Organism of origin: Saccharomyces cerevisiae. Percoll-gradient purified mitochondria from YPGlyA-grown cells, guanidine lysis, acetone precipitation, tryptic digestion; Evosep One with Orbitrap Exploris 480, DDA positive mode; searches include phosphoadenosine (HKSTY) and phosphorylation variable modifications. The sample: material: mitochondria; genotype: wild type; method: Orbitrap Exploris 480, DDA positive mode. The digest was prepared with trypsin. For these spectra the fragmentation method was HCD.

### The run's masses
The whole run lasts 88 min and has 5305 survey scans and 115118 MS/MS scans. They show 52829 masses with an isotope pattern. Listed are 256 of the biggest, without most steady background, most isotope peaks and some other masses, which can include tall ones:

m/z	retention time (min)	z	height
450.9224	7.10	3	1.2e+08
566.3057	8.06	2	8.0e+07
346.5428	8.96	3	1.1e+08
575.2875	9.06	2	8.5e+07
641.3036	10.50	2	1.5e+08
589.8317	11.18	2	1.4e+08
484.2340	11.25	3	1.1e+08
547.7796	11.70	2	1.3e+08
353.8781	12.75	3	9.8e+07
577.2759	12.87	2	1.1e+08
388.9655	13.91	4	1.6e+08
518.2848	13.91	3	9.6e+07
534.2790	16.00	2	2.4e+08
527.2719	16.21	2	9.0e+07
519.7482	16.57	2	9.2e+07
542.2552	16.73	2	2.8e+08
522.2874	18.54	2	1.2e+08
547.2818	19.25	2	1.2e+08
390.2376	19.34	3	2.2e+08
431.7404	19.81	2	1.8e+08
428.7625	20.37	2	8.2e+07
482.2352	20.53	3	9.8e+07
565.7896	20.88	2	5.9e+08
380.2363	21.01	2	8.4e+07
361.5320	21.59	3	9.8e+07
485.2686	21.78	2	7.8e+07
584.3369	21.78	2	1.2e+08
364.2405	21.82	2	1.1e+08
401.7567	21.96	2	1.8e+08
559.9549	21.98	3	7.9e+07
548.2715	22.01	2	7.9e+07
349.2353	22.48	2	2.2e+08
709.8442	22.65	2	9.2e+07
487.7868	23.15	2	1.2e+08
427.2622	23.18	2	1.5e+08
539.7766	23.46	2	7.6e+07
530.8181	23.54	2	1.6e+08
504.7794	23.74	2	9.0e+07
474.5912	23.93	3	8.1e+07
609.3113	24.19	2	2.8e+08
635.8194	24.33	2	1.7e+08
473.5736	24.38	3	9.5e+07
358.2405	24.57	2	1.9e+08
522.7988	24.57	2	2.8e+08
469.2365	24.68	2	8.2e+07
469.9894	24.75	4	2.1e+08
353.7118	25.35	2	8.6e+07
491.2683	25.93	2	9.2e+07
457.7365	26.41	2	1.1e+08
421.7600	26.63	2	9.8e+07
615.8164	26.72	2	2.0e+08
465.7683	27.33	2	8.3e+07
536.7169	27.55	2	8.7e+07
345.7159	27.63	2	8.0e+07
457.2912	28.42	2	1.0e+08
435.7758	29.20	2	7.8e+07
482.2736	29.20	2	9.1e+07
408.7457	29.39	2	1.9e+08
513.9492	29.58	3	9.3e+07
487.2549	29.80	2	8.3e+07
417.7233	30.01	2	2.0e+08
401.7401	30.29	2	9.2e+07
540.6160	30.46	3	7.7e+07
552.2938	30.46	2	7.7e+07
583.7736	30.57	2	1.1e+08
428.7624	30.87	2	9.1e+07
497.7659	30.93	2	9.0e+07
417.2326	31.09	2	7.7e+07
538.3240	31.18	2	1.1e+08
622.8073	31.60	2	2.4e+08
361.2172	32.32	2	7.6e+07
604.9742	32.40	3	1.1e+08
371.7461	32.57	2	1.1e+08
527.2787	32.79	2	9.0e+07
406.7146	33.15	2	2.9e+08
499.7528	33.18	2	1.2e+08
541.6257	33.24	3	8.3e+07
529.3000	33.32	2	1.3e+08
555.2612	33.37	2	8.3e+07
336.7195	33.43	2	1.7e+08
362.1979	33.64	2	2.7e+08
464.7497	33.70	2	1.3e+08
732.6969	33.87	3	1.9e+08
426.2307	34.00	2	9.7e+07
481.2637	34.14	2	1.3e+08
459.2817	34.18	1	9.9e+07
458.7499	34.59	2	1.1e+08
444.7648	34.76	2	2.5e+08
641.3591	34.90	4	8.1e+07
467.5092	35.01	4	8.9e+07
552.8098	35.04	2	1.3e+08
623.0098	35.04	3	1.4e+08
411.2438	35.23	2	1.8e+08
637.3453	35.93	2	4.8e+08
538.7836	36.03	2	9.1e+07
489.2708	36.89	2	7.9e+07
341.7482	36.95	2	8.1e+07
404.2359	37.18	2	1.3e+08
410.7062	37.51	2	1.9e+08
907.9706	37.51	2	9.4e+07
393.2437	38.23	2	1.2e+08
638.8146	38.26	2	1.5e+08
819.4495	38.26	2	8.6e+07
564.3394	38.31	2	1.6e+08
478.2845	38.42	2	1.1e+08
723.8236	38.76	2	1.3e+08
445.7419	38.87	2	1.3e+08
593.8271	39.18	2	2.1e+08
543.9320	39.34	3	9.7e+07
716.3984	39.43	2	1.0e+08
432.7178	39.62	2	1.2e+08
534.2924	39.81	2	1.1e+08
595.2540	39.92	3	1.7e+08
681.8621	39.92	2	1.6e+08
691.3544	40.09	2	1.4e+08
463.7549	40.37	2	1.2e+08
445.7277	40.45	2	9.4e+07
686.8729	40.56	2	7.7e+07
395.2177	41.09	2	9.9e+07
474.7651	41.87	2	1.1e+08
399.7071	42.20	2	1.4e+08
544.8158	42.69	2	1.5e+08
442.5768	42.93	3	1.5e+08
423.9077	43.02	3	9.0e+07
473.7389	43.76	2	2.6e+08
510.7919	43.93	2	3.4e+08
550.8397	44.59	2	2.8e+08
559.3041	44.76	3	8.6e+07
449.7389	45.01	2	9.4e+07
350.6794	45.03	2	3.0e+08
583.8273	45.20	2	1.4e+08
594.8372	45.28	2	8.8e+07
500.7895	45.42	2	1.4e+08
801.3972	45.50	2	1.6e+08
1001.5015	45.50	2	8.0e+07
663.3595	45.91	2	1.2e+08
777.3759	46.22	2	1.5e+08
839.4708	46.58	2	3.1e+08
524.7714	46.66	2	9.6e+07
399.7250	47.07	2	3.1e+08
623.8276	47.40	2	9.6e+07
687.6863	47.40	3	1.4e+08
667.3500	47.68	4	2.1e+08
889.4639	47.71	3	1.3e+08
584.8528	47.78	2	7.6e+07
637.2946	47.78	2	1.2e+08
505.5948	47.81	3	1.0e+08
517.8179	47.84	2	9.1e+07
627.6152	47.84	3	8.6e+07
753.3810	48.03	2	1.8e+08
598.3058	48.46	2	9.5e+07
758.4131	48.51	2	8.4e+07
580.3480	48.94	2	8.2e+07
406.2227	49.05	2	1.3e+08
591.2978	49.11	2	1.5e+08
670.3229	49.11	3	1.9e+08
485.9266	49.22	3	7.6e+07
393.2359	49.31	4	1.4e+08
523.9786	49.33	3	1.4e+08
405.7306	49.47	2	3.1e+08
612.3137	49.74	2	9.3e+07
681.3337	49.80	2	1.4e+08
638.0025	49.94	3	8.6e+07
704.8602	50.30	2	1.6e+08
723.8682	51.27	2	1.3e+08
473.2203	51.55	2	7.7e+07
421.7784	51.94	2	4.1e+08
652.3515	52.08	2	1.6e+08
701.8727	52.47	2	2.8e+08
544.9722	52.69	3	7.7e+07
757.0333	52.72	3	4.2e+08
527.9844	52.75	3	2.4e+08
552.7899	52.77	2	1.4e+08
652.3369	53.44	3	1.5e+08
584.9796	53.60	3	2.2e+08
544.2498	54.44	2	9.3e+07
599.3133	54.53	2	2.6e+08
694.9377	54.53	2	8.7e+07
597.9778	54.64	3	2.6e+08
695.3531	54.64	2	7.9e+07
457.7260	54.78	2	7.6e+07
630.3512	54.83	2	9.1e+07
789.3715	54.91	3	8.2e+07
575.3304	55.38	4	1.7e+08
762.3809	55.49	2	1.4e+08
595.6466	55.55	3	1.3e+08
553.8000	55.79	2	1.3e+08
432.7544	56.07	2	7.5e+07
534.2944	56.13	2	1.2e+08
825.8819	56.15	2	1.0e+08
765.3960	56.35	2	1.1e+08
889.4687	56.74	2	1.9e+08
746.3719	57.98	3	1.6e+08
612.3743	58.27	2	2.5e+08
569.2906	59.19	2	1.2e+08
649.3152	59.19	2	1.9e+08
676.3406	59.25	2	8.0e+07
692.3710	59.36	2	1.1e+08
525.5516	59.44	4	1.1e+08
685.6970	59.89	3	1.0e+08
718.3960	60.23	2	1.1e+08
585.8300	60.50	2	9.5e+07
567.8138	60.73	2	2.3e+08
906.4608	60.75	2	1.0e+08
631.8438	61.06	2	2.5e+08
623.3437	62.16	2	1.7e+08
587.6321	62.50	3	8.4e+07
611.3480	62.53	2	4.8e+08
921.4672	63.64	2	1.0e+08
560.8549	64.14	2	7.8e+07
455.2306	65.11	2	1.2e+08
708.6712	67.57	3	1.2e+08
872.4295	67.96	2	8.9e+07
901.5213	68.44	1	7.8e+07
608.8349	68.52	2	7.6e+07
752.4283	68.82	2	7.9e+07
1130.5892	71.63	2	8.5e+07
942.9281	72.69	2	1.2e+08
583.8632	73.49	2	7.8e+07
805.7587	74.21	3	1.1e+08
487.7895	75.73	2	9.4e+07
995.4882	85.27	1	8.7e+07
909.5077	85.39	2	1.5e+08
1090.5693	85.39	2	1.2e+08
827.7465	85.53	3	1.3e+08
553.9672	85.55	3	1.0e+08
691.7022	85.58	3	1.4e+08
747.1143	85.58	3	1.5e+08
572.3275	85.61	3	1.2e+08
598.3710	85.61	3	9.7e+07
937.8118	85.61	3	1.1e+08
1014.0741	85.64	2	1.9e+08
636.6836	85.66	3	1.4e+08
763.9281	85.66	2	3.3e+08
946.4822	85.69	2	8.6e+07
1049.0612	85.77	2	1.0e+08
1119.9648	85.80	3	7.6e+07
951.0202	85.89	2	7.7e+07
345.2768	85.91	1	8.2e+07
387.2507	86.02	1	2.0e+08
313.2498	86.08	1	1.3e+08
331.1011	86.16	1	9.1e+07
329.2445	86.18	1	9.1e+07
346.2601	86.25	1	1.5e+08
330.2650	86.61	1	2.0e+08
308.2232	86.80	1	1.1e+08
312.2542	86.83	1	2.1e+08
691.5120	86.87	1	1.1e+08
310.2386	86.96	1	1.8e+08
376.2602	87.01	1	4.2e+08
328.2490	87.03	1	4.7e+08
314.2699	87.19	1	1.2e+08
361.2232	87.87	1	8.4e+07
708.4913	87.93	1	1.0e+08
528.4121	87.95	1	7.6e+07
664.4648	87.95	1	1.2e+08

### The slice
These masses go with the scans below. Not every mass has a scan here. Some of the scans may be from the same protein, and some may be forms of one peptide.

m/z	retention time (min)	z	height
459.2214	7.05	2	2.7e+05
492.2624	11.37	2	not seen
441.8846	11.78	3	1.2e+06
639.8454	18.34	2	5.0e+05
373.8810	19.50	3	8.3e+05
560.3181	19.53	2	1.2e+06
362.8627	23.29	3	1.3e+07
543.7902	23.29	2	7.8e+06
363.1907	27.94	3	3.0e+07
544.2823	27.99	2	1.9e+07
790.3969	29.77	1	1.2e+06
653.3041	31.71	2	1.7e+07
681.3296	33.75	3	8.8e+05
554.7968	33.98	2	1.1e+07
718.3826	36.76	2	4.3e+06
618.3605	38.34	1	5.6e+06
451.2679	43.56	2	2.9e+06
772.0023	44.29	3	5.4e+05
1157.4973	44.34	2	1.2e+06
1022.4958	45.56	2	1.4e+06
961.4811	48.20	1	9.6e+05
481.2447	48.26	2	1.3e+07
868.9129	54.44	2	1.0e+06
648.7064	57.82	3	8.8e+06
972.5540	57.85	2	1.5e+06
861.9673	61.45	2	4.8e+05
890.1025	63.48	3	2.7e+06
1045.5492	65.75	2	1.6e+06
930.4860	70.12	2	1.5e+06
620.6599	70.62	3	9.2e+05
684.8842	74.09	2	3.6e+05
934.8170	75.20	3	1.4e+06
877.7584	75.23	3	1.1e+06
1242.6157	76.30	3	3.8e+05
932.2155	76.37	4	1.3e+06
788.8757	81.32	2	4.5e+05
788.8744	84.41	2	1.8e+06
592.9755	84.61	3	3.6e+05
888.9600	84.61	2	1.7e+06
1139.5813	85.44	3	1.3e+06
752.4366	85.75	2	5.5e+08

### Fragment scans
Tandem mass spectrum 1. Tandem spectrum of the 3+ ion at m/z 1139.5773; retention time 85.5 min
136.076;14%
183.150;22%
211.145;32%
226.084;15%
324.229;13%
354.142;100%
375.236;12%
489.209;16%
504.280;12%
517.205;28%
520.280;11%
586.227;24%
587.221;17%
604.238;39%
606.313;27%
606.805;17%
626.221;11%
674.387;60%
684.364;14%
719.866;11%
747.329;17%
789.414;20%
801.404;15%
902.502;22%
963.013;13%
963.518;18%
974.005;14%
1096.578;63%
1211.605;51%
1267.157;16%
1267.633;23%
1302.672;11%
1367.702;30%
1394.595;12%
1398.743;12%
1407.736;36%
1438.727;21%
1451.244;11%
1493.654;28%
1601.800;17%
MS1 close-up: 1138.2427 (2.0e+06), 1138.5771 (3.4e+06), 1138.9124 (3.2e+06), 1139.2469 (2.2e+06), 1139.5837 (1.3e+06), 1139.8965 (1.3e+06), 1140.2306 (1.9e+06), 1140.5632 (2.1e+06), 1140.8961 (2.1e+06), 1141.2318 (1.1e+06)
Plausible peptides:
1. PYPNLIPSANDKPYSSQELFLRQLNHSMR picked at isotope +1 - less likely
Fragment assignments:
1407.736	b13
1267.633	y21 2+
136.076	immonium Y

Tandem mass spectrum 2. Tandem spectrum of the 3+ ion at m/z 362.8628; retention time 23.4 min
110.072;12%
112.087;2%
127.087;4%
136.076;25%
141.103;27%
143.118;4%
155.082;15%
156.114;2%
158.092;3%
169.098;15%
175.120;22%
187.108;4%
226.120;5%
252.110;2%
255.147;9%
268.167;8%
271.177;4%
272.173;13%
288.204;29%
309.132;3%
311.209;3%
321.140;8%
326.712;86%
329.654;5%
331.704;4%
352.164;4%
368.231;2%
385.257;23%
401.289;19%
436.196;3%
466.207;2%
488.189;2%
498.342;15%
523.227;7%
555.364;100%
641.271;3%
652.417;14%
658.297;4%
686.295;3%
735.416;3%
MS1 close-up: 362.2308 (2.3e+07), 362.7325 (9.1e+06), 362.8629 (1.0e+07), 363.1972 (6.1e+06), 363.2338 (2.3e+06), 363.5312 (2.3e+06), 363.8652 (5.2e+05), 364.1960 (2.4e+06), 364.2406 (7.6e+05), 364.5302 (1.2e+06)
Plausible peptides:
1. DVHNGYILR - almost certain
From: Cytochrome b mRNA maturase bI2 (BI2, P03873) (or a close relative)
Fragment assignments:
288.204	y2
136.076	immonium Y
175.120	y1
401.289	y3
110.072	immonium H
523.227	b5
187.108	a2
352.164	b3
658.297	a6
271.177	y2-NH3
158.092	y1-NH3
735.416	y6
686.295	b6
309.132	int(HNG)
466.207	b4
112.087	immonium R-NH3

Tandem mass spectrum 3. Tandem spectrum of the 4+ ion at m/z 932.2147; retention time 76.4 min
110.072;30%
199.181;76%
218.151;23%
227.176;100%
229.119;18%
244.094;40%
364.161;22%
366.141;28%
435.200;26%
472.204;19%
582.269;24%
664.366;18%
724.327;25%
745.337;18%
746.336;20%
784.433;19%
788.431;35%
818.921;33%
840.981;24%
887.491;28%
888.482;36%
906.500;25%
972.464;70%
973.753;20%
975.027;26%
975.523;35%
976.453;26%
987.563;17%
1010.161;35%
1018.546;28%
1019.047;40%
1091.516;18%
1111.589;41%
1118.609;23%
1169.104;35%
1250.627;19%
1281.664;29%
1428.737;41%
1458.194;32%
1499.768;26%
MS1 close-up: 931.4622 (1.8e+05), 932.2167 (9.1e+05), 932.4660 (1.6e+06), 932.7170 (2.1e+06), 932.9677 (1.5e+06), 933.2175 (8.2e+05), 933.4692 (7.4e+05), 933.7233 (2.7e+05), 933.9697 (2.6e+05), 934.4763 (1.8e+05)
Plausible peptides:
1. ILVENEIGDENYDWSHMLQIGRPLDGESVIQR - highly likely
From: Small ribosomal subunit protein mS23 (RSM25, P40496)
Fragment assignments:
227.176	b2
199.181	a2
972.464	y25 3+
1111.589	y19 2+
244.094	int(EN)
1019.047	y18 2+ isotope
1010.161	y26 3+
975.523	y17 2+ isotope
1169.104	y20 2+
788.431	y7
1458.194	y25 2+
110.072	immonium H
1018.546	y18 2+
975.027	y17 2+
906.500	y16 2+
840.981	y15 2+
784.433	y14 2+
1250.627	y21 2+
472.204	int(VENE)
229.119	int(VE)

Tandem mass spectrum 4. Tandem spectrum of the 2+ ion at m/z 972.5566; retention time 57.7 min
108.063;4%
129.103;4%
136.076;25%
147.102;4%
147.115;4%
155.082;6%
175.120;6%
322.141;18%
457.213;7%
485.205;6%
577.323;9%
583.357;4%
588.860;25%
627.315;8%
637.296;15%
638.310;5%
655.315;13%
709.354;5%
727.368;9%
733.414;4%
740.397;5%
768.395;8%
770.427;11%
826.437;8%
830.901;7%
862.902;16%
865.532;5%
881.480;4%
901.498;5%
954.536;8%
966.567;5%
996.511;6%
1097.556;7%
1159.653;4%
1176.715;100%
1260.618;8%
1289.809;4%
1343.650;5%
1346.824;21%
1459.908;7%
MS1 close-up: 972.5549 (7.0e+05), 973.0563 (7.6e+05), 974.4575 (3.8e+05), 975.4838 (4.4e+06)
Plausible peptides:
1. TGYYLGIPLTGPKPLPTR - almost certain
From: Small ribosomal subunit protein uS10m (RSM10, Q03201)
Fragment assignments:
1176.715	y11
136.076	immonium Y
588.860	y11 2+
1346.824	y13
322.141	b3
637.296	b6-H2O
655.315	b6
768.395	b7
627.315	a6
457.213	a4
1459.908	y14
485.205	b4
175.120	y1
155.082	int(GP)
865.532	y8
740.397	a7
966.567	y9
583.357	y5
1289.809	y12

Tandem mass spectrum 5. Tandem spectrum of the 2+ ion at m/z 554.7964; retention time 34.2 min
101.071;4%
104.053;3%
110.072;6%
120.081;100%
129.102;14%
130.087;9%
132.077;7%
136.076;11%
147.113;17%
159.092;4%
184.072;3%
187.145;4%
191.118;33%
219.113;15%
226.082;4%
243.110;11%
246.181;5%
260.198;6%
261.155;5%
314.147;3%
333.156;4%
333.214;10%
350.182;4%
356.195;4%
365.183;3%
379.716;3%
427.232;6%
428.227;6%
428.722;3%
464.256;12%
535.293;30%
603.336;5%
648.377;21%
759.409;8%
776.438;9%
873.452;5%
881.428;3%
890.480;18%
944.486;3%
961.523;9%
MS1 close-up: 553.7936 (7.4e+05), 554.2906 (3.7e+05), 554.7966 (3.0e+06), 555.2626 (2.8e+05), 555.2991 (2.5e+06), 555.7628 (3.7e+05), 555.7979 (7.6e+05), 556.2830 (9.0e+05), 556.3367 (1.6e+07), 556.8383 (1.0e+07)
Plausible peptides:
1. FANQIAMSVK - almost certain
From: Probable transcriptional regulatory protein HAH1 (YGR021W, P53212)
Fragment assignments:
120.081	immonium F
191.118	a2
535.293	y5
648.377	y6
890.480	y8
147.113	y1
219.113	b2
129.102	y1-H2O
464.256	y4
243.110	int(NQ)
333.214	y3
961.523	y9
130.087	y1-NH3
776.438	y7
759.409	y7-NH3
427.232	int(ANQI)
873.452	y8-NH3
246.181	y2
333.156	b3
101.071	immonium Q
356.195	int(NQI)
314.147	int(ANQ)
944.486	y9-NH3
379.716	y7-H2O 2+
104.053	immonium M

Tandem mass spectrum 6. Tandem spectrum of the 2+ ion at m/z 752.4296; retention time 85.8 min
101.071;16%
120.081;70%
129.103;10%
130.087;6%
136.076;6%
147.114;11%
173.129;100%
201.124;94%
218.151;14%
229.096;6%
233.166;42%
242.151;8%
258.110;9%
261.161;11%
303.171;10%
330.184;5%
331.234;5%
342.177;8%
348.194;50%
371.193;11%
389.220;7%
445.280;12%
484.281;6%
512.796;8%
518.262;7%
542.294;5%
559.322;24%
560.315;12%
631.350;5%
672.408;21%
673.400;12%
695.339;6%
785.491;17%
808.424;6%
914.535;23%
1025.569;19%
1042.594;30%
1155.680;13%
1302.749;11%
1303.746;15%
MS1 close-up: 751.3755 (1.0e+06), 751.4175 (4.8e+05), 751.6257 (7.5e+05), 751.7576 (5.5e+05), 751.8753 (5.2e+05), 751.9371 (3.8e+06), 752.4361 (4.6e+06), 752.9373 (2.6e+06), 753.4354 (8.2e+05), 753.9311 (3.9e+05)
Plausible peptides: unassigned

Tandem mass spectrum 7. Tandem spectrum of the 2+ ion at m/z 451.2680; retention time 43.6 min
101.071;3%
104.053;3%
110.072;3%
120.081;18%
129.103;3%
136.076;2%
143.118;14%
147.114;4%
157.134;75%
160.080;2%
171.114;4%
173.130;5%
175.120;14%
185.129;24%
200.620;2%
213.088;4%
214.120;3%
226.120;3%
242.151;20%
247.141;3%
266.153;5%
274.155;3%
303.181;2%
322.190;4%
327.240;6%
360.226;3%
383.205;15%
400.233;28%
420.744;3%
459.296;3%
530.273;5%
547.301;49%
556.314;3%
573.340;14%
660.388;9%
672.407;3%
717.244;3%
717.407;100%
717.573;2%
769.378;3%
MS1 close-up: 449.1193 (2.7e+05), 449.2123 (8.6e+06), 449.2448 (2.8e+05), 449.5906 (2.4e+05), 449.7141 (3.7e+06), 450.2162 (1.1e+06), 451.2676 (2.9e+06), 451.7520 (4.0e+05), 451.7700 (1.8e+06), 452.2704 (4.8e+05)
Plausible peptides:
1. ALGIFPQR - almost certain
From: Sideroflexin FSF1 (FSF1, Q12029)
Fragment assignments:
717.407	y6
157.134	a2
547.301	y4
400.233	y3
185.129	b2
242.151	b3
120.081	immonium F
383.205	y3-NH3
175.120	y1
143.118	int(LG-CO)
660.388	y5
530.273	y4-NH3
171.114	int(LG)
274.155	y4 2+
226.120	int(PQ)
101.071	immonium Q
303.181	y2

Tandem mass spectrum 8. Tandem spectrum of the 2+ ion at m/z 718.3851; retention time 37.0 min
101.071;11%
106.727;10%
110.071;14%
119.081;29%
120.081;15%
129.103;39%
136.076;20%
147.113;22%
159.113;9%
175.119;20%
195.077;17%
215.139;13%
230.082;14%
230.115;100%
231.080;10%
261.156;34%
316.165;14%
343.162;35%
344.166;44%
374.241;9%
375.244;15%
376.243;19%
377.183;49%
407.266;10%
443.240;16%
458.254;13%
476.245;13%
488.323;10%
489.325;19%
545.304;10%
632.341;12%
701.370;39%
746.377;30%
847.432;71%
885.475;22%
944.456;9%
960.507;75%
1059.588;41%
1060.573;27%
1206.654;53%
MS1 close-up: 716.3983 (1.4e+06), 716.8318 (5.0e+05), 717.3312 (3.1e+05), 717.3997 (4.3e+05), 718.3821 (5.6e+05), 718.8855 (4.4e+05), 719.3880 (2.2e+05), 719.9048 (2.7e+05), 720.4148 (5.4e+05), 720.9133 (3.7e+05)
Plausible peptides:
1. TQFVLTNSSPSVR - almost certain
From: Genetic interactor of prohibitin 7, mitochondrial (GEP7, P53171)
Fragment assignments:
230.115	b2
960.507	y9
847.432	y8
1206.654	y11
377.183	b3
1059.588	y10
746.377	y7
175.119	y1
120.081	immonium F
215.139	int(LT)
476.245	b4
632.341	y6
101.071	immonium Q
545.304	y5

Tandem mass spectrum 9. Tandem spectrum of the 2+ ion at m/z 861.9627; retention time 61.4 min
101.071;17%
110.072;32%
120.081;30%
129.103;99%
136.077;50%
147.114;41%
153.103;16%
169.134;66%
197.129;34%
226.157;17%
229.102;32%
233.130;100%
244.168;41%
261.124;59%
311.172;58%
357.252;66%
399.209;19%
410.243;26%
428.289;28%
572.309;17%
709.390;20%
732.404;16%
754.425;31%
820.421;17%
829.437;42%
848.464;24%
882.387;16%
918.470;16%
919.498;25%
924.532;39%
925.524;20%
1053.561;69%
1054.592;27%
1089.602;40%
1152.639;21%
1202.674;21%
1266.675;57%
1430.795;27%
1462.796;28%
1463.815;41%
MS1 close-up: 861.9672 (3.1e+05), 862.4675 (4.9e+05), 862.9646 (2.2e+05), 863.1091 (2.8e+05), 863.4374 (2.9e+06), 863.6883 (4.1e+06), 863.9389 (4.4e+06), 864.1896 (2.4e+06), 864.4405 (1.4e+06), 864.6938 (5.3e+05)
Plausible peptides:
1. PYPVNVEAVYYAPLK - almost certain
From: Small ribosomal subunit protein uS10m (RSM10, Q03201)
Fragment assignments:
233.130	a2
129.103	y1-H2O
1053.561	y9
169.134	int(PV-CO)
357.252	y3
261.124	b2
311.172	int(PVN)
1266.675	y11
136.077	immonium Y
147.114	y1
924.532	y8
197.129	int(PV)
754.425	y6
1462.796	y13
428.289	y4
410.243	int(PVNV)
1152.639	y10

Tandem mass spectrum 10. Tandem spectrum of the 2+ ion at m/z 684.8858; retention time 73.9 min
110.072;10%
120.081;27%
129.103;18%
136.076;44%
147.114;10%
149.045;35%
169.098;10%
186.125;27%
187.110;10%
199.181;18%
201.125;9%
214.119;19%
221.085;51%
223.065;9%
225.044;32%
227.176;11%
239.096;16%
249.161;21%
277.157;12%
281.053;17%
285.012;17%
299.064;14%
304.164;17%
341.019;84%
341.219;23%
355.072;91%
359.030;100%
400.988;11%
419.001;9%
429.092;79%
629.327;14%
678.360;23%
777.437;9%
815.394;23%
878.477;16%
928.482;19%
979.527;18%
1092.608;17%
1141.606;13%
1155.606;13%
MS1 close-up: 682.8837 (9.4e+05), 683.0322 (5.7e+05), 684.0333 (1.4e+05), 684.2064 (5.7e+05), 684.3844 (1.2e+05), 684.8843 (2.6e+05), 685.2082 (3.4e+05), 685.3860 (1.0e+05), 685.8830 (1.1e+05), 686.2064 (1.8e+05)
Plausible peptides:
1. YLLTTVVEFAGR - highly likely
From: Clustered mitochondria protein 1 (CLU1, Q03690)
Fragment assignments:
136.076	immonium Y
120.081	immonium F
678.360	y6
249.161	a2
979.527	y9
1092.608	y10
878.477	y8
277.157	b2
777.437	y7

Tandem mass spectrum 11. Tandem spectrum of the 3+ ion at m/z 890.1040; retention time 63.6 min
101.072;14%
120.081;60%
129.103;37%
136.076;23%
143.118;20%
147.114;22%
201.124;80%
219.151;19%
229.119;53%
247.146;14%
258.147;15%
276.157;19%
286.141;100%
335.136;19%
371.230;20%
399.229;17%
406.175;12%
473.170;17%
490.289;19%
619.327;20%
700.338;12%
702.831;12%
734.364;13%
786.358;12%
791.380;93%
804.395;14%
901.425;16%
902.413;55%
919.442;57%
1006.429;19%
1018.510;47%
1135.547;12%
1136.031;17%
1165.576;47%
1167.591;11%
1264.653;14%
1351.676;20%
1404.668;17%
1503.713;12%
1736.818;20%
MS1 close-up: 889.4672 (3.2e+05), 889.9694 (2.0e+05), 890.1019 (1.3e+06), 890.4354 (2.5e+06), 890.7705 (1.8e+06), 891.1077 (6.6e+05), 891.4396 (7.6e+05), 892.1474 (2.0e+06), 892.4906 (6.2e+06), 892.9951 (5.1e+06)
Plausible peptides:
1. DLGIGYNAKPDMEVFVQGDETLEK - almost certain
From: Probable transcriptional regulatory protein HAH1 (YGR021W, P53212)
Fragment assignments:
286.141	b3
791.380	y7
201.124	a2
120.081	immonium F
919.442	y8
902.413	y8-NH3
229.119	b2
1165.576	y10
1018.510	y9
129.103	y1-H2O
136.076	immonium Y
147.114	y1
371.230	y3-H2O
1736.818	y15
619.327	y5
219.151	int(VF-CO)
335.136	int(GYN)
276.157	y2
490.289	y4
1404.668	b13
473.170	int(PDME)
399.229	b4
901.425	y8-H2O
258.147	a3
804.395	b8
247.146	int(VF)
101.072	immonium Q
1264.653	y11
734.364	y6
406.175	int(GYNA)
702.831	b13 2+
1135.547	y20 2+
1503.713	b14

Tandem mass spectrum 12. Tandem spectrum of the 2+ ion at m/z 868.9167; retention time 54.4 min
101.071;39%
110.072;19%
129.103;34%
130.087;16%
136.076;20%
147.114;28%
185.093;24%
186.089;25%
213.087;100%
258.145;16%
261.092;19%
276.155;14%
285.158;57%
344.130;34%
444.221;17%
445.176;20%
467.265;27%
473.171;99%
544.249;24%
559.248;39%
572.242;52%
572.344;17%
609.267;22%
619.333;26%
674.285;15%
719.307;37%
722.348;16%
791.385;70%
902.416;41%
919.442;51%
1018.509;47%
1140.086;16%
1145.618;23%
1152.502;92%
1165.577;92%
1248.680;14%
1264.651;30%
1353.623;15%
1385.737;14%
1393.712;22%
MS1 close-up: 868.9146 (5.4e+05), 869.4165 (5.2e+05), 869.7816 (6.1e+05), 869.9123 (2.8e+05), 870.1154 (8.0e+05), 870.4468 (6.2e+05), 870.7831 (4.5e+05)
Compared with scan 11, the neutral mass is about 931.47 Da lighter. Shared peaks include scan 11's y1, y2, y5, y7, y8, y9, y10 and y11. Moved by the same mass: that scan's b14 to 572.242 (b5 here).
Plausible peptides:
1. PDMEVFVQGDETLEK - highly likely
From: Probable transcriptional regulatory protein HAH1 (YGR021W, P53212)
Fragment assignments:
213.087	b2
473.171	b4
1165.577	y10
791.385	y7
285.158	int(VQG)
572.242	b5
919.442	y8
1018.509	y9
902.416	y8-NH3
101.071	immonium Q
719.307	b6
344.130	b3
129.103	y1-H2O
1264.651	y11
147.114	y1
619.333	y5
186.089	int(QG)
544.249	a5
185.093	a2
445.176	a4
261.092	int(ME)
130.087	y1-NH3
258.145	y2-H2O
276.155	y2

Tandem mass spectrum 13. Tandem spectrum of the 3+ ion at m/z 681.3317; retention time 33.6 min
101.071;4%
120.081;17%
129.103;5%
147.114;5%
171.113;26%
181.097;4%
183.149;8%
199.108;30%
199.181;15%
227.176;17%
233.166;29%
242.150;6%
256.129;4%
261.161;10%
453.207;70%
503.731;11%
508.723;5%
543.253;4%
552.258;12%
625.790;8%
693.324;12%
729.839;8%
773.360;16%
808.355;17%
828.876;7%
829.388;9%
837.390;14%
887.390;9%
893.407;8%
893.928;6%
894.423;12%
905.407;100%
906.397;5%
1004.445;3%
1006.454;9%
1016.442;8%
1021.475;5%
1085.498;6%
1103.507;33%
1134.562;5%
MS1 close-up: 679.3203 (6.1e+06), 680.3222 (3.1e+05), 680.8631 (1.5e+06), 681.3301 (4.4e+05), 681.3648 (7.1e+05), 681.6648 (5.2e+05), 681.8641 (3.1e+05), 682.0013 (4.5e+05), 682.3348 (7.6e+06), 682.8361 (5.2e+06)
Plausible peptides:
1. TGPLQSPWERN[+0.9840]GDNVQSR - about even
2. TGPLQSPWERNGDN[+0.9840]VQSR - less likely
From: Assembly factor CBP4 (CBP4, P37267), if the peptide is right
Fragment assignments under the best match:
773.360	y13 2+
837.390	y14 2+
894.423	y15 2+ isotope
729.839	y12 2+
625.790	b11-NH3 2+
828.876	y14-NH3 2+
893.928	y15 2+
1134.562	b10-H2O
256.129	b3
101.071	immonium Q

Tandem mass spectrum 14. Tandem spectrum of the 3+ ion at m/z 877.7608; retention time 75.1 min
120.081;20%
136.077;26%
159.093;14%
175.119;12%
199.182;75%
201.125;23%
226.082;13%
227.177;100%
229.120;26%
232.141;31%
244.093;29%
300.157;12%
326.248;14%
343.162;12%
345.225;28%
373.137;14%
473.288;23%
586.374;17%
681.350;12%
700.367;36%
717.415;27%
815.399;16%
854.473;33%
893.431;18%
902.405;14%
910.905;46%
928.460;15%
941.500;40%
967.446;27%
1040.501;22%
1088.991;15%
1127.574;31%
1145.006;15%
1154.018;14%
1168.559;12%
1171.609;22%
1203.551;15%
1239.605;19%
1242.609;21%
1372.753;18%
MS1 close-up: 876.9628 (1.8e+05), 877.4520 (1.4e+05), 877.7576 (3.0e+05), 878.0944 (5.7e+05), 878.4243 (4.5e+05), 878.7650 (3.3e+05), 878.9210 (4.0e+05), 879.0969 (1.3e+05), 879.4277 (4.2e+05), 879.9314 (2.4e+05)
Plausible peptides:
1. ILVENEIGDENYDWSHMLQIGR - almost certain
From: Small ribosomal subunit protein mS23 (RSM25, P40496)
Fragment assignments:
227.177	b2
199.182	a2
910.905	y15 2+
941.500	y8
700.367	y6-NH3
854.473	y7
232.141	y2
1127.574	y9
244.093	int(EN)
345.225	y3
967.446	y16 2+
717.415	y6
136.077	immonium Y
229.120	int(VE)
473.288	y4
201.125	int(VE-CO)
1242.609	y10
586.374	y5
1088.991	y18 2+
1145.006	y19-NH3 2+
326.248	b3
159.093	immonium W
902.405	y15-NH3 2+
373.137	int(ENE)
226.082	int(EN-H2O)
175.119	y1
343.162	int(VEN)
681.350	b6-NH3
300.157	int(EIG)

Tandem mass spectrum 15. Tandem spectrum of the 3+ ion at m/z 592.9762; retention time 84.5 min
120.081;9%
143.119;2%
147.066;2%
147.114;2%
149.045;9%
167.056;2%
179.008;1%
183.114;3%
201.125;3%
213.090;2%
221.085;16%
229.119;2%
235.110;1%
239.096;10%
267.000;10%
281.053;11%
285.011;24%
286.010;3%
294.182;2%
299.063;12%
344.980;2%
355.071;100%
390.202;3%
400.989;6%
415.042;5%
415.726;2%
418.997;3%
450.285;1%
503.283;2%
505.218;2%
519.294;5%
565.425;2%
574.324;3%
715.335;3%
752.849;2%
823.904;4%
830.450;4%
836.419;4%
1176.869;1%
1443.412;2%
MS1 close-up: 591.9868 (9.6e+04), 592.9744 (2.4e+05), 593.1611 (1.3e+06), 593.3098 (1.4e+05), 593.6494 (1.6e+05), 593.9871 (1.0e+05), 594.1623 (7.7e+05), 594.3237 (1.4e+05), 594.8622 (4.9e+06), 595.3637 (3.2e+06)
Plausible peptides:
1. LSGNDLDLLDFAINEK - highly likely
From: Genetic interactor of prohibitin 7, mitochondrial (GEP7, P53171)
Fragment assignments:
120.081	immonium F
836.419	y7
823.904	y15-NH3 2+
201.125	b2
715.335	b7
183.114	b2-H2O
574.324	y5
390.202	y3
503.283	y4
147.114	y1

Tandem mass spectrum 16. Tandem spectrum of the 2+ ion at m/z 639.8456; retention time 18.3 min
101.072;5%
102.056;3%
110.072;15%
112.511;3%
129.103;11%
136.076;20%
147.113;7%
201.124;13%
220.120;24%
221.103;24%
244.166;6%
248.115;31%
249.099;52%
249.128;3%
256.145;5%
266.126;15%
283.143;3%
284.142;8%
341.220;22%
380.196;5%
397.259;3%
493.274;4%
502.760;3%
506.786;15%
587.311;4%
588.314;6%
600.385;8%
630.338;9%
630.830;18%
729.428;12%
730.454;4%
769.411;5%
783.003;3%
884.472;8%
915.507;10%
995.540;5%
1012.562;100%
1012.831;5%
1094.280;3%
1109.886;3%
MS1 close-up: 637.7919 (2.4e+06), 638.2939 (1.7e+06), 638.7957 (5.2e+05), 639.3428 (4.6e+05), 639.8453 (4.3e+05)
Plausible peptides:
1. QHPWELSRPK picked at isotope +1 - almost certain
From: Small ribosomal subunit protein mS23 (RSM25, P40496)
Fragment assignments:
1012.562	y8
249.099	b2-NH3
248.115	b2-H2O
630.830	p-NH3 2+
506.786	y8 2+
110.072	immonium H
266.126	b2
201.124	int(LS)
729.428	y6
129.103	y1-H2O
915.507	y7
630.338	p-H2O 2+
600.385	y5
284.142	int(PW)
147.113	y1
244.166	y2
256.145	int(PW-CO)
995.540	y8-NH3
101.072	a1
102.056	immonium E

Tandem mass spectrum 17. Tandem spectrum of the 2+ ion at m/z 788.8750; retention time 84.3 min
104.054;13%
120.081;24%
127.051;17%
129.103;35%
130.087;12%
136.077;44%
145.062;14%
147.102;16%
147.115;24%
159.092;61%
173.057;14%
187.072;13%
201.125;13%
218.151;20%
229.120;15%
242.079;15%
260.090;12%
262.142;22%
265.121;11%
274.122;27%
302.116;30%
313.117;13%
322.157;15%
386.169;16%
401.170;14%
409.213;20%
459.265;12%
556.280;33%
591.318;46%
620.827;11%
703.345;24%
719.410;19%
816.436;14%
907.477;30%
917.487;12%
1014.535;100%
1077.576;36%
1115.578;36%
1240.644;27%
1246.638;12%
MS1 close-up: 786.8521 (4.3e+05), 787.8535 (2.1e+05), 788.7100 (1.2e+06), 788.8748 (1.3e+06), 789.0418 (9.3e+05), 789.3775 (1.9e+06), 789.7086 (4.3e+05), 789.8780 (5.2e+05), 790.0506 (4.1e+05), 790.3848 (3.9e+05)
Plausible peptides:
1. AN[+0.9840]GSMTPTLFFFDK - highly likely
From: Probable transcriptional regulatory protein HAH1 (YGR021W, P53212)
Fragment assignments:
1014.535	y8
1115.578	y9
129.103	y1-H2O
556.280	y4
120.081	immonium F
703.345	y5
147.115	y1
262.142	y2
409.213	y3
242.079	int(N[+0.9840]GS-H2O)
816.436	y6
187.072	b2
104.054	immonium M
313.117	b4-H2O
130.087	y1-NH3
459.265	int(PTLF)
1246.638	y10
260.090	int(N[+0.9840]GS)
917.487	y7

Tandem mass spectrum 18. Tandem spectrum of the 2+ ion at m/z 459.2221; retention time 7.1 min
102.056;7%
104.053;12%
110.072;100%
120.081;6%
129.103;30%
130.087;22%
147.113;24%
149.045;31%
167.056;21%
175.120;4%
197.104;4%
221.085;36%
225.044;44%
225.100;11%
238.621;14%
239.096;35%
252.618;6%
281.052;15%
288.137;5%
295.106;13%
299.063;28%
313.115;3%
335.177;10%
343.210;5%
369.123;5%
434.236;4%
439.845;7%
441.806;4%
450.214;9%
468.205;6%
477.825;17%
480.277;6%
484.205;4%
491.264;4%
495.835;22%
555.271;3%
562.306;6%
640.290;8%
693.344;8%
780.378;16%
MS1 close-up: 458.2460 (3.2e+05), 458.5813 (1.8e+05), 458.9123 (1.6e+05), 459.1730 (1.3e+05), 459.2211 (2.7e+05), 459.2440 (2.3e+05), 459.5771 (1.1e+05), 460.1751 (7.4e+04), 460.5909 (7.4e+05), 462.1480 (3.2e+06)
Plausible peptides:
1. HSMAGVGMK - almost certain
From: Small ribosomal subunit protein uS10m (RSM10, Q03201)
Fragment assignments:
110.072	immonium H
129.103	y1-H2O
147.113	y1
130.087	y1-NH3
780.378	y8
104.053	immonium M
225.100	b2
335.177	y3
450.214	p-H2O 2+
640.290	b7
693.344	y7
562.306	y6
288.137	int(VGM)
491.264	y5
197.104	a2
484.205	b5

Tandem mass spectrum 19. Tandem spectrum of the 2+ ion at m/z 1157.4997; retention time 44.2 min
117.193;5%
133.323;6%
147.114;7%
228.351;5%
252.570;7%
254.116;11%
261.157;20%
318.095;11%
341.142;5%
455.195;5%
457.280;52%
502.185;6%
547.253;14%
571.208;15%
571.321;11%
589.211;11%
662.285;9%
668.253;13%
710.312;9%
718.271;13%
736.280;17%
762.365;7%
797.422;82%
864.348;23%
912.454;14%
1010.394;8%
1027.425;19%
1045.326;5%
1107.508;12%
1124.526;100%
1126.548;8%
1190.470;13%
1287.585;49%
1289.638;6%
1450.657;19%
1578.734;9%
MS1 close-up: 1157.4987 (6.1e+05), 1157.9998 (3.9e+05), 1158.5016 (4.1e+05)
Plausible peptides:
1. SDDPSSFQYYPDDPENPVNK - almost certain
From: Cytochrome c oxidase-assembly factor COX23, mitochondrial (COX23, P38824)
Fragment assignments:
1124.526	y10
797.422	y7
457.280	y4
1287.585	y11
864.348	b8
261.157	y2
1027.425	b9
1450.657	y12
736.280	b7
571.208	b6-H2O
547.253	int(PSSFQ)
912.454	y8
1190.470	b10
718.271	b7-H2O
668.253	int(PDDPEN)
1107.508	y10-NH3
589.211	b6
318.095	b3
571.321	y5
1578.734	y13
1010.394	b9-NH3
147.114	y1
502.185	b5
455.195	int(QYY)

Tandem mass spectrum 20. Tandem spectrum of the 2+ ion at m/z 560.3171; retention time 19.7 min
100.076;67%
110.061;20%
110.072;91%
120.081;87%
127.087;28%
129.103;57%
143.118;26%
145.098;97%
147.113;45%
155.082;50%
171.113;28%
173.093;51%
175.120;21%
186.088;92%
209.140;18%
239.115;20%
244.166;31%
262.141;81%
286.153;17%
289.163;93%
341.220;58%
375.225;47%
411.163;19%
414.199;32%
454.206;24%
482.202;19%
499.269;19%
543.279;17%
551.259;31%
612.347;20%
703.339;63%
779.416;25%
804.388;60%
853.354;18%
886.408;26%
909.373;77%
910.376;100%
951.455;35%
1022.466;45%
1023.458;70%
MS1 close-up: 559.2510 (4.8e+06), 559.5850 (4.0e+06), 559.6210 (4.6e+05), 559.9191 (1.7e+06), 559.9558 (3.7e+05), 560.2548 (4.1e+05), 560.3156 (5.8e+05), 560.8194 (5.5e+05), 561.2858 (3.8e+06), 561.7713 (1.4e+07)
Plausible peptides:
1. KGYVTMVPPK - highly likely
From: Probable transcriptional regulatory protein HAH1 (YGR021W, P53212)
Fragment assignments:
341.220	y3
129.103	y1-H2O
147.113	y1
244.166	y2
779.416	b7

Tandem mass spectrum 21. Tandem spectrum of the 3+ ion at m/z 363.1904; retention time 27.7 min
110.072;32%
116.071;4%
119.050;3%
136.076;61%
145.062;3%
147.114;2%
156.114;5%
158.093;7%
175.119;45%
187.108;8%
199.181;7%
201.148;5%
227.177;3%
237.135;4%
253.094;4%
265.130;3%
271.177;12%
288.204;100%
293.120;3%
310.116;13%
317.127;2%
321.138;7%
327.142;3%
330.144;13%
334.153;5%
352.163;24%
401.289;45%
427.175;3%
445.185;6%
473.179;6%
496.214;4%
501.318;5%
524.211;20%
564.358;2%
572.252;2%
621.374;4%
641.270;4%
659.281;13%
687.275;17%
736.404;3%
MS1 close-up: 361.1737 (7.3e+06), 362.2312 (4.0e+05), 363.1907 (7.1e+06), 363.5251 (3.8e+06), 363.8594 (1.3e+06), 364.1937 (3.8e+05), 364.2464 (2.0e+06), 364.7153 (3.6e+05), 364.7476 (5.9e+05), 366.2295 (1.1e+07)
Compared with scan 2, the neutral mass is about 0.98 Da heavier. Shared peaks include scan 2's b3, y1, y2 and y3. Moved by the same mass: scan 2's b5 to 524.211, b6 to 687.275, y6 to 736.404.
Plausible peptides:
1. DVHN[+0.9840]GYILR - almost certain
From: Cytochrome b mRNA maturase bI2 (BI2, P03873) (or a close relative)
Fragment assignments:
288.204	y2
136.076	immonium Y
401.289	y3
175.119	y1
110.072	immonium H
352.163	b3
524.211	b5
687.275	b6
310.116	int(HN[+0.9840]G)
659.281	a6
271.177	y2-NH3
187.108	a2
199.181	int(IL-CO)
158.093	y1-NH3
473.179	int(HN[+0.9840]GY)
334.153	b3-H2O
201.148	y3 2+
253.094	int(HN[+0.9840])
496.214	a5
621.374	y5
237.135	int(VH)
736.404	y6
227.177	int(IL)
564.358	y4

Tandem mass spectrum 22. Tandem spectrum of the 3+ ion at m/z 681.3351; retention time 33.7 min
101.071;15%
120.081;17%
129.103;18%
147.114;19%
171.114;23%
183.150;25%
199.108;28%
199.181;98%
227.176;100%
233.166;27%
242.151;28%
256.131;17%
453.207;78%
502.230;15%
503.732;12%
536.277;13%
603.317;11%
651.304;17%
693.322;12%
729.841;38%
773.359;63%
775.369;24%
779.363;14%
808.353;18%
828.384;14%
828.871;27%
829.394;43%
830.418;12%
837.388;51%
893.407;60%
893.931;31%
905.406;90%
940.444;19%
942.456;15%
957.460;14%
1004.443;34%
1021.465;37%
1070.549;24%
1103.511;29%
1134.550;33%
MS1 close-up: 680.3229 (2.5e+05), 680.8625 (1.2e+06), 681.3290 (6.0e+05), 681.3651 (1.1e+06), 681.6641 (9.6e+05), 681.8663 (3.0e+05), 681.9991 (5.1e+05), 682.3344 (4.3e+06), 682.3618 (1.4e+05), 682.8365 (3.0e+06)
Plausible peptides:
1. TGPLQSPWERN[+0.9840]GDNVQSR - highly likely
From: Assembly factor CBP4 (CBP4, P37267)
Fragment assignments:
773.359	y13 2+
837.388	y14 2+
729.841	y12 2+
893.931	y15 2+
828.871	y14-NH3 2+
775.369	y7
256.131	b3
101.071	immonium Q
942.456	y16 2+
828.384	y14-H2O 2+
603.317	y5

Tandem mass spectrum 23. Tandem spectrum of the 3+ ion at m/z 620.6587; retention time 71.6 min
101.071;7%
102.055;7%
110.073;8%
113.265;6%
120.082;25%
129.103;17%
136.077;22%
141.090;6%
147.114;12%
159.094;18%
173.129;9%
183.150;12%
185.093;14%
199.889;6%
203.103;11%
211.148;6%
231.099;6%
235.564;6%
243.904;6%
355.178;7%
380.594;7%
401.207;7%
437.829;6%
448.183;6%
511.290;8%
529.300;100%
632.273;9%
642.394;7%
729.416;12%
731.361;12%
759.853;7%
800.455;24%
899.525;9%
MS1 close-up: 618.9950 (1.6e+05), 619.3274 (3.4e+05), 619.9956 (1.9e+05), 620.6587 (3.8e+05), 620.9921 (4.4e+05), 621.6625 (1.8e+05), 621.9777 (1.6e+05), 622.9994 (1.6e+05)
Plausible peptides:
1. ETPAWYNVVASIPPSTK - highly likely
From: Small ribosomal subunit protein mS23 (RSM25, P40496)
Fragment assignments:
529.300	y5
800.455	y8
136.077	immonium Y
159.094	y3-H2O 2+
129.103	y1-H2O
185.093	int(PS)
729.416	y7
147.114	y1
203.103	a2
899.525	y9
511.290	y5-H2O
102.055	a1
355.178	int(PAW)
231.099	b2

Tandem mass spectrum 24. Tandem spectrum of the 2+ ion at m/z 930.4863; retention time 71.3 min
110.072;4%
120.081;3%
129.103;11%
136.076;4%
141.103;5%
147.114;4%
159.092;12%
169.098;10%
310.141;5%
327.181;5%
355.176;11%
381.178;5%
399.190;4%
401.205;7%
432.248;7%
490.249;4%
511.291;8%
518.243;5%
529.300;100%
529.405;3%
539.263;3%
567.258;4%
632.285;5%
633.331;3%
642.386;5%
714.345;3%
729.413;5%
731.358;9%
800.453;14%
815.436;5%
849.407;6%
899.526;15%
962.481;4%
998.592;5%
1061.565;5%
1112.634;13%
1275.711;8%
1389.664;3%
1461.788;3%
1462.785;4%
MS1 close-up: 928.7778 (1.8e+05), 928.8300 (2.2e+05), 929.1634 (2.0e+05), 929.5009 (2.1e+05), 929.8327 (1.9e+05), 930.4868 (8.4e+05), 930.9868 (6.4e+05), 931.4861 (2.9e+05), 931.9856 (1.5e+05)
Same neutral mass as scan 23, at another charge and at about the same time. Recurring here: that scan's y1, y5, y7, y8 and y9.
Plausible peptides:
1. ETPAWYNVVASIPPSTK - almost certain
From: Small ribosomal subunit protein mS23 (RSM25, P40496)
Fragment assignments:
529.300	y5
899.526	y9
800.453	y8
1112.634	y11
159.092	immonium W
129.103	y1-H2O
355.176	int(PAW)
169.098	int(PA)
731.358	int(PAWYNV)
1275.711	y12
511.291	y5-H2O
432.248	y4
518.243	int(PAWY)
729.413	y7
998.592	y10
141.103	int(PA-CO)
632.285	int(PAWYN)
310.141	b3-H2O
642.386	y6
381.178	b4-H2O
815.436	y15 2+
147.114	y1
399.190	b4
136.076	immonium Y
567.258	b5-H2O
1462.785	y13 isotope
1461.788	y13

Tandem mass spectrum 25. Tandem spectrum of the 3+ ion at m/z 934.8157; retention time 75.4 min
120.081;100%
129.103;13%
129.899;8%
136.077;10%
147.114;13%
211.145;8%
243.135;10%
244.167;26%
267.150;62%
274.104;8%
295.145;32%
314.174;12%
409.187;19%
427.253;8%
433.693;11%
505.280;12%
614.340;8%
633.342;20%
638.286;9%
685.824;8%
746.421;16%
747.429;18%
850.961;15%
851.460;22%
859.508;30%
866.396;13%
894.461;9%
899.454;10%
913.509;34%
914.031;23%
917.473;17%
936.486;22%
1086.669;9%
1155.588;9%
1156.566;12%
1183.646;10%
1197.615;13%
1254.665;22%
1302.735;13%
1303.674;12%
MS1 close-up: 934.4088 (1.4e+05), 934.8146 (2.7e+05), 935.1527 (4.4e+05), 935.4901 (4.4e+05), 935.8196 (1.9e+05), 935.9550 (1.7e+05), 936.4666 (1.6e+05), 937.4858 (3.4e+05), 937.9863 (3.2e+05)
Plausible peptides:
1. FFNPSSTHNNQLIDTNILLQNFPK - highly likely
From: Genetic interactor of prohibitin 7, mitochondrial (GEP7, P53171)
Fragment assignments:
120.081	immonium F
267.150	a2
295.145	b2
859.508	y7
244.167	y2
1254.665	y22 2+
633.342	y5
409.187	b3
746.421	y6
147.114	y1
1197.615	y21 2+
129.103	y1-H2O
1302.735	y11
505.280	y4
685.824	b12-NH3 2+

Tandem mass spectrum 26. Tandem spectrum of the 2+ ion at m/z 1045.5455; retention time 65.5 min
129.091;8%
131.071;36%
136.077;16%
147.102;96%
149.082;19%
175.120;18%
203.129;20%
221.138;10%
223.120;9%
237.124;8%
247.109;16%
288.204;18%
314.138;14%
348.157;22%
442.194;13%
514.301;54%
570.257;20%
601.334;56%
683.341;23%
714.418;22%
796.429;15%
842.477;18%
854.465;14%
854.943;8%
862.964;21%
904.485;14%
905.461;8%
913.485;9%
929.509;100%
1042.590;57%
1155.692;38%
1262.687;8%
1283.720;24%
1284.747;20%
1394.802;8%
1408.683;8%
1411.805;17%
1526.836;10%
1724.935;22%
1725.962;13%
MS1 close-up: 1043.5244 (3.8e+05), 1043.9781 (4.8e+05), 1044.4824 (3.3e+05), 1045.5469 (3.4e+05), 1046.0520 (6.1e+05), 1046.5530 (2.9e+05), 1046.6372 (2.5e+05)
Plausible peptides:
1. YTTPTDQQLISQLSPELR - almost certain
From: Assembly factor CBP4 (CBP4, P37267)
Fragment assignments:
929.509	y8
1042.590	y9
601.334	y5
514.301	y4
1155.692	y10
1283.720	y11
683.341	int(PTDQQL)
348.157	b3-H2O
1724.935	y15
714.418	y6
862.964	y15 2+
570.257	int(PTDQQ)
842.477	y7
175.120	y1
288.204	y2
1411.805	y12
136.077	immonium Y
247.109	b2-H2O
854.465	y15-NH3 2+
314.138	int(PTD)
904.485	y16-H2O 2+
442.194	int(PTDQ)
1526.836	y13
913.485	y16 2+
237.124	a2

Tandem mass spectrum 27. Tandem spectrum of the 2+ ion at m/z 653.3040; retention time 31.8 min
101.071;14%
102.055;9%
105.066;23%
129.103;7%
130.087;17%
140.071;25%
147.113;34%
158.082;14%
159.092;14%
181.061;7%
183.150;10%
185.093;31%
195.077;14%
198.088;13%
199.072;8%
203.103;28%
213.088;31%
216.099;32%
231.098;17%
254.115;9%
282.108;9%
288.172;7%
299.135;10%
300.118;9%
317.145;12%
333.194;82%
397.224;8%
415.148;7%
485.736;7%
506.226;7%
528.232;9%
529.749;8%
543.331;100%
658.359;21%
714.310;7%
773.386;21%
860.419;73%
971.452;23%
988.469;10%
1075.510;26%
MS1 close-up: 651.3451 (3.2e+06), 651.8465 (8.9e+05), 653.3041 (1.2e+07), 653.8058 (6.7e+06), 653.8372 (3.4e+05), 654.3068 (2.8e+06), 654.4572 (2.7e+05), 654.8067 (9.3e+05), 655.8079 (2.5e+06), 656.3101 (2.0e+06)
Plausible peptides:
1. ETSQSDDPIWK - almost certain
From: Assembly factor CBP4 (CBP4, P37267)
Fragment assignments:
543.331	y4
333.194	y2
860.419	y7
147.113	y1
216.099	int(SQ)
213.088	b2-H2O
203.103	a2
1075.510	y9
971.452	y8-NH3
773.386	y6
658.359	y5
130.087	y1-NH3
231.098	b2
101.071	immonium Q
159.092	immonium W
198.088	int(SQ-H2O)
317.145	int(TSQ)
988.469	y8
299.135	int(TSQ-H2O)
102.055	a1
300.118	b3-H2O
397.224	int(PIW)
529.749	y9-NH3 2+
129.103	y1-H2O
485.736	y8-H2O 2+
415.148	int(SDDP)

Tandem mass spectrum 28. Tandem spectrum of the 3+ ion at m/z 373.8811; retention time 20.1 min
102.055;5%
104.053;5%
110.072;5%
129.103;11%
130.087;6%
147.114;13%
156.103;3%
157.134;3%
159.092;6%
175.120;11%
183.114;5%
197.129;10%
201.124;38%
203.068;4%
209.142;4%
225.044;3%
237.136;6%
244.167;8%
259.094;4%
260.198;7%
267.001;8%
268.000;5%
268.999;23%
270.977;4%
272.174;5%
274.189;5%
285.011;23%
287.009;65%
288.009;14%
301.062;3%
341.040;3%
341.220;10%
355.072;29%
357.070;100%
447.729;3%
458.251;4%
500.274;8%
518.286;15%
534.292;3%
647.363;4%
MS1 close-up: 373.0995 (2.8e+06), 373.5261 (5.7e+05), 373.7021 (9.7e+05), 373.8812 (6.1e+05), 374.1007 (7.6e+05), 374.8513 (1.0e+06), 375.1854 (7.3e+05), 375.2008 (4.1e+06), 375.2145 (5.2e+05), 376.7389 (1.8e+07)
The same neutral mass as scan 20, in a different charge state and at about the same time. Recurring here: scan 20's y1, y2 and y3.
Plausible peptides:
1. KGYVTMVPPK - highly likely
From: Probable transcriptional regulatory protein HAH1 (YGR021W, P53212)
Fragment assignments:
147.114	y1
129.103	y1-H2O
341.220	y3
244.167	y2
130.087	y1-NH3
104.053	immonium M

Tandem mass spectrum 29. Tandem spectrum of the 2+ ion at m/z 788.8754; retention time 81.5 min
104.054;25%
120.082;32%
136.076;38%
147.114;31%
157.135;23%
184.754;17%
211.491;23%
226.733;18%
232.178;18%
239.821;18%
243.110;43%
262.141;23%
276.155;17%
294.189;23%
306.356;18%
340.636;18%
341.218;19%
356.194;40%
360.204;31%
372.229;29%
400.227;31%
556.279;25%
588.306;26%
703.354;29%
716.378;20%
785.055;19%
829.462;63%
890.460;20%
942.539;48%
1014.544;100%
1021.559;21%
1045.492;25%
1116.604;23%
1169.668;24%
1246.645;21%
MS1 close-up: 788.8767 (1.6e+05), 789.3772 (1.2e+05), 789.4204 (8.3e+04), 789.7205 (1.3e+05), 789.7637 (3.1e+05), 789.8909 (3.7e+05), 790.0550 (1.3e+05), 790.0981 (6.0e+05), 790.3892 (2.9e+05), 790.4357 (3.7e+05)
The same precursor as scan 17, but 3 min earlier. The peaks in common include scan 17's y1, y2, y4, y5, y8 and y10.
Plausible peptides:
1. AN[+0.9840]GSMTPTLFFFDK - more likely than not
From: Probable transcriptional regulatory protein HAH1 (YGR021W, P53212), if the peptide is right
Fragment assignments:
1014.544	y8
120.082	immonium F
147.114	y1
703.354	y5
556.279	y4
104.054	immonium M
262.141	y2
1246.645	y10

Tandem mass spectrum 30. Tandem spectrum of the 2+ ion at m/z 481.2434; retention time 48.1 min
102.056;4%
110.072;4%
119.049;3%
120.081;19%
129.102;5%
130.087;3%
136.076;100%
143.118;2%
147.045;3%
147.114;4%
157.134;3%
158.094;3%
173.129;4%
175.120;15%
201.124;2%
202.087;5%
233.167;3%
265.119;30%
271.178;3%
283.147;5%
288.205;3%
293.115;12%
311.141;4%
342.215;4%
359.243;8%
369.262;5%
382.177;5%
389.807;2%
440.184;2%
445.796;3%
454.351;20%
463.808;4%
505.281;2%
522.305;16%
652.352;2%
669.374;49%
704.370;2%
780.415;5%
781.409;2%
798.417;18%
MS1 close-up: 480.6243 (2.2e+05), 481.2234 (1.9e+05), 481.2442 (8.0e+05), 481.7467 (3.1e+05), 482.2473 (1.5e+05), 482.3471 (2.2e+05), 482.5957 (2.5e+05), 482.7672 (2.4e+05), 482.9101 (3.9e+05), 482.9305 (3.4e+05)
Plausible peptides:
1. YEFYALR - almost certain
From: Small ribosomal subunit protein mS23 (RSM25, P40496)
Fragment assignments:
136.076	immonium Y
669.374	y5
265.119	a2
120.081	immonium F
798.417	y6
522.305	y4
175.120	y1
293.115	b2
359.243	y3
382.177	int(FYA)
283.147	int(FY-CO)
311.141	int(FY)
102.056	immonium E
342.215	y3-NH3
271.178	y2-NH3
158.094	y1-NH3
288.205	y2
652.352	y5-NH3
505.281	y4-NH3
440.184	b3

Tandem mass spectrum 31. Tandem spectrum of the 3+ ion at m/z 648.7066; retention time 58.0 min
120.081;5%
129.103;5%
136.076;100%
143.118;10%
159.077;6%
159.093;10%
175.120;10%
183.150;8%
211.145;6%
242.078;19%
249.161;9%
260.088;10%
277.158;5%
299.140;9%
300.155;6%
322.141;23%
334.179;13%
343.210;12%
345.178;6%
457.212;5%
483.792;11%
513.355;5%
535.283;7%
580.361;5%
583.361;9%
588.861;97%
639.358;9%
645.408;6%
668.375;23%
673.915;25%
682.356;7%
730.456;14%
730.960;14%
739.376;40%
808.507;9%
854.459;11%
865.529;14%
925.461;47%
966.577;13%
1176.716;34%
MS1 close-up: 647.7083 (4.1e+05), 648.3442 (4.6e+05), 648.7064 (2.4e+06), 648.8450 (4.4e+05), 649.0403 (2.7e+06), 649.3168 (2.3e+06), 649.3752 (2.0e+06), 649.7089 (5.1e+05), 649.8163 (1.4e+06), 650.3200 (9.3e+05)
Same neutral mass as scan 4, in a different charge state and at about the same time. The peaks in common include that scan's b3, y1, y5, y8, y9, y11 and y11 2+.
Plausible peptides:
1. TGYYLGIPLTGPKPLPTR - almost certain
From: Small ribosomal subunit protein uS10m (RSM10, Q03201)
Fragment assignments:
136.076	immonium Y
588.861	y11 2+
1176.716	y11
673.915	y13 2+
322.141	b3
865.529	y8
730.960	y14 2+ isotope
730.456	y14 2+
966.577	y9
334.179	int(YLG)
483.792	y9 2+
175.120	y1
249.161	int(YL-CO)
808.507	y7
583.361	y5
183.150	int(IP-CO)
159.077	b2
645.408	y12 2+
211.145	int(IP)
277.158	int(YL)
Further peaks fit a co-eluting peptide: DSGLWGFSTATR, 2+, precursor 649.31. Ions: b3 260.088, y5 535.283, y6 682.356, y7 739.376, y8 925.461

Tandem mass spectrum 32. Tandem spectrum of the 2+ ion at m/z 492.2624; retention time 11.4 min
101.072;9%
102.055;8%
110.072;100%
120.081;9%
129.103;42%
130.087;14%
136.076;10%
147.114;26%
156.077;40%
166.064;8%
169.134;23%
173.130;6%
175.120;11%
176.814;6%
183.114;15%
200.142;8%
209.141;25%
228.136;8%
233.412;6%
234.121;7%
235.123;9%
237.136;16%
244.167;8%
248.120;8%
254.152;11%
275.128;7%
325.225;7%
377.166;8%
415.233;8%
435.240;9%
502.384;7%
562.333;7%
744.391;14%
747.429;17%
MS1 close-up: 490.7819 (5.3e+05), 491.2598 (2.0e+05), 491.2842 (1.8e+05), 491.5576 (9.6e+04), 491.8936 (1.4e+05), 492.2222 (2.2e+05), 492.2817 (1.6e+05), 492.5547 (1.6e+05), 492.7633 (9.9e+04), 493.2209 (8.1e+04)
Plausible peptides: no reliable match

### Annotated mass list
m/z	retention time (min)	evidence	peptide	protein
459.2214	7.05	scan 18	HSMAGVGMK	RSM10
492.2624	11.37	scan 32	unlabelled	-
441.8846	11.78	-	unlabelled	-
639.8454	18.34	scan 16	QHPWELSRPK picked at isotope +1	RSM25
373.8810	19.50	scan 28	KGYVTMVPPK	YGR021W
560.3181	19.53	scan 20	KGYVTMVPPK	YGR021W
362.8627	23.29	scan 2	DVHNGYILR	BI2 (or a close relative)
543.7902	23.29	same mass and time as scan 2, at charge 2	DVHNGYILR	BI2 (or a close relative)
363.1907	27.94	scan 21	DVHN[+0.9840]GYILR	BI2 (or a close relative)
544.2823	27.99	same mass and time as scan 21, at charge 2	DVHN[+0.9840]GYILR	BI2 (or a close relative)
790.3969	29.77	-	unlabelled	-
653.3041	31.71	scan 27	ETSQSDDPIWK	CBP4
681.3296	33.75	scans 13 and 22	TGPLQSPWERN[+0.9840]GDNVQSR	CBP4
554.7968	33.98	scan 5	FANQIAMSVK	YGR021W
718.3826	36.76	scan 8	TQFVLTNSSPSVR	GEP7
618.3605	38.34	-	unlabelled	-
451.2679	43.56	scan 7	ALGIFPQR	FSF1
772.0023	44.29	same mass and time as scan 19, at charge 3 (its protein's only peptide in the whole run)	SDDPSSFQYYPDDPENPVNK	COX23 (rests on one peptide)
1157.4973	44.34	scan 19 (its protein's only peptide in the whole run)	SDDPSSFQYYPDDPENPVNK	COX23 (rests on one peptide)
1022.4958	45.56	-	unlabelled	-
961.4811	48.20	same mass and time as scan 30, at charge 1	YEFYALR	RSM25
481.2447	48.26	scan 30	YEFYALR	RSM25
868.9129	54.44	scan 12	PDMEVFVQGDETLEK	YGR021W
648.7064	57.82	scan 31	TGYYLGIPLTGPKPLPTR	RSM10
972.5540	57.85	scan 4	TGYYLGIPLTGPKPLPTR	RSM10
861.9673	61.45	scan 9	PYPVNVEAVYYAPLK	RSM10
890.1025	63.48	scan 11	DLGIGYNAKPDMEVFVQGDETLEK	YGR021W
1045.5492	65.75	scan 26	YTTPTDQQLISQLSPELR	CBP4
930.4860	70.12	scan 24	ETPAWYNVVASIPPSTK	RSM25
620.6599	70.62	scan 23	ETPAWYNVVASIPPSTK	RSM25
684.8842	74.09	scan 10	YLLTTVVEFAGR	CLU1
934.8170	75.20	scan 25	FFNPSSTHNNQLIDTNILLQNFPK	GEP7
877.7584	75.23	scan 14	ILVENEIGDENYDWSHMLQIGR	RSM25
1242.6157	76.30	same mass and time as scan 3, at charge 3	ILVENEIGDENYDWSHMLQIGRPLDGESVIQR	RSM25
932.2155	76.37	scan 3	ILVENEIGDENYDWSHMLQIGRPLDGESVIQR	RSM25
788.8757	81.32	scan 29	AN[+0.9840]GSMTPTLFFFDK (uncertain)	YGR021W, if the peptide is right
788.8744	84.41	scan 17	AN[+0.9840]GSMTPTLFFFDK	YGR021W
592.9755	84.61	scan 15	LSGNDLDLLDFAINEK	GEP7
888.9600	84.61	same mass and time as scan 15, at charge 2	LSGNDLDLLDFAINEK	GEP7
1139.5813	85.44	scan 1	PYPNLIPSANDKPYSSQELFLRQLNHSMR picked at isotope +1 (only a guess)	-
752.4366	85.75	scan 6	unlabelled	-

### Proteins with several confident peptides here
- Scans 3, 14, 16, 23, 24 and 30: 5 peptides of Small ribosomal subunit protein mS23 (RSM25, P40496). These scans cover residues 25-41, 111-152 and 174-180 of its 264 residues.
- Scans 4, 9, 18 and 31: 3 peptides of Small ribosomal subunit protein uS10m (RSM10, Q03201). These scans cover residues 19-33, 65-82 and 131-139 of its 203 residues.
- Scans 5, 11, 12, 17, 20 and 28: 5 peptides of Probable transcriptional regulatory protein HAH1 (YGR021W, P53212). These scans cover residues 53-62, 151-174 and 243-266 of its 290 residues. Scan 29 may belong here too.
- Scans 8, 15 and 25: 3 peptides of Genetic interactor of prohibitin 7, mitochondrial (GEP7, P53171). These scans cover residues 119-158 and 186-198 of its 287 residues.
- Scans 22, 26 and 27: 3 peptides of Assembly factor CBP4 (CBP4, P37267). These scans cover residues 29-46 and 69-97 of its 147 residues. Scan 13 may belong here too.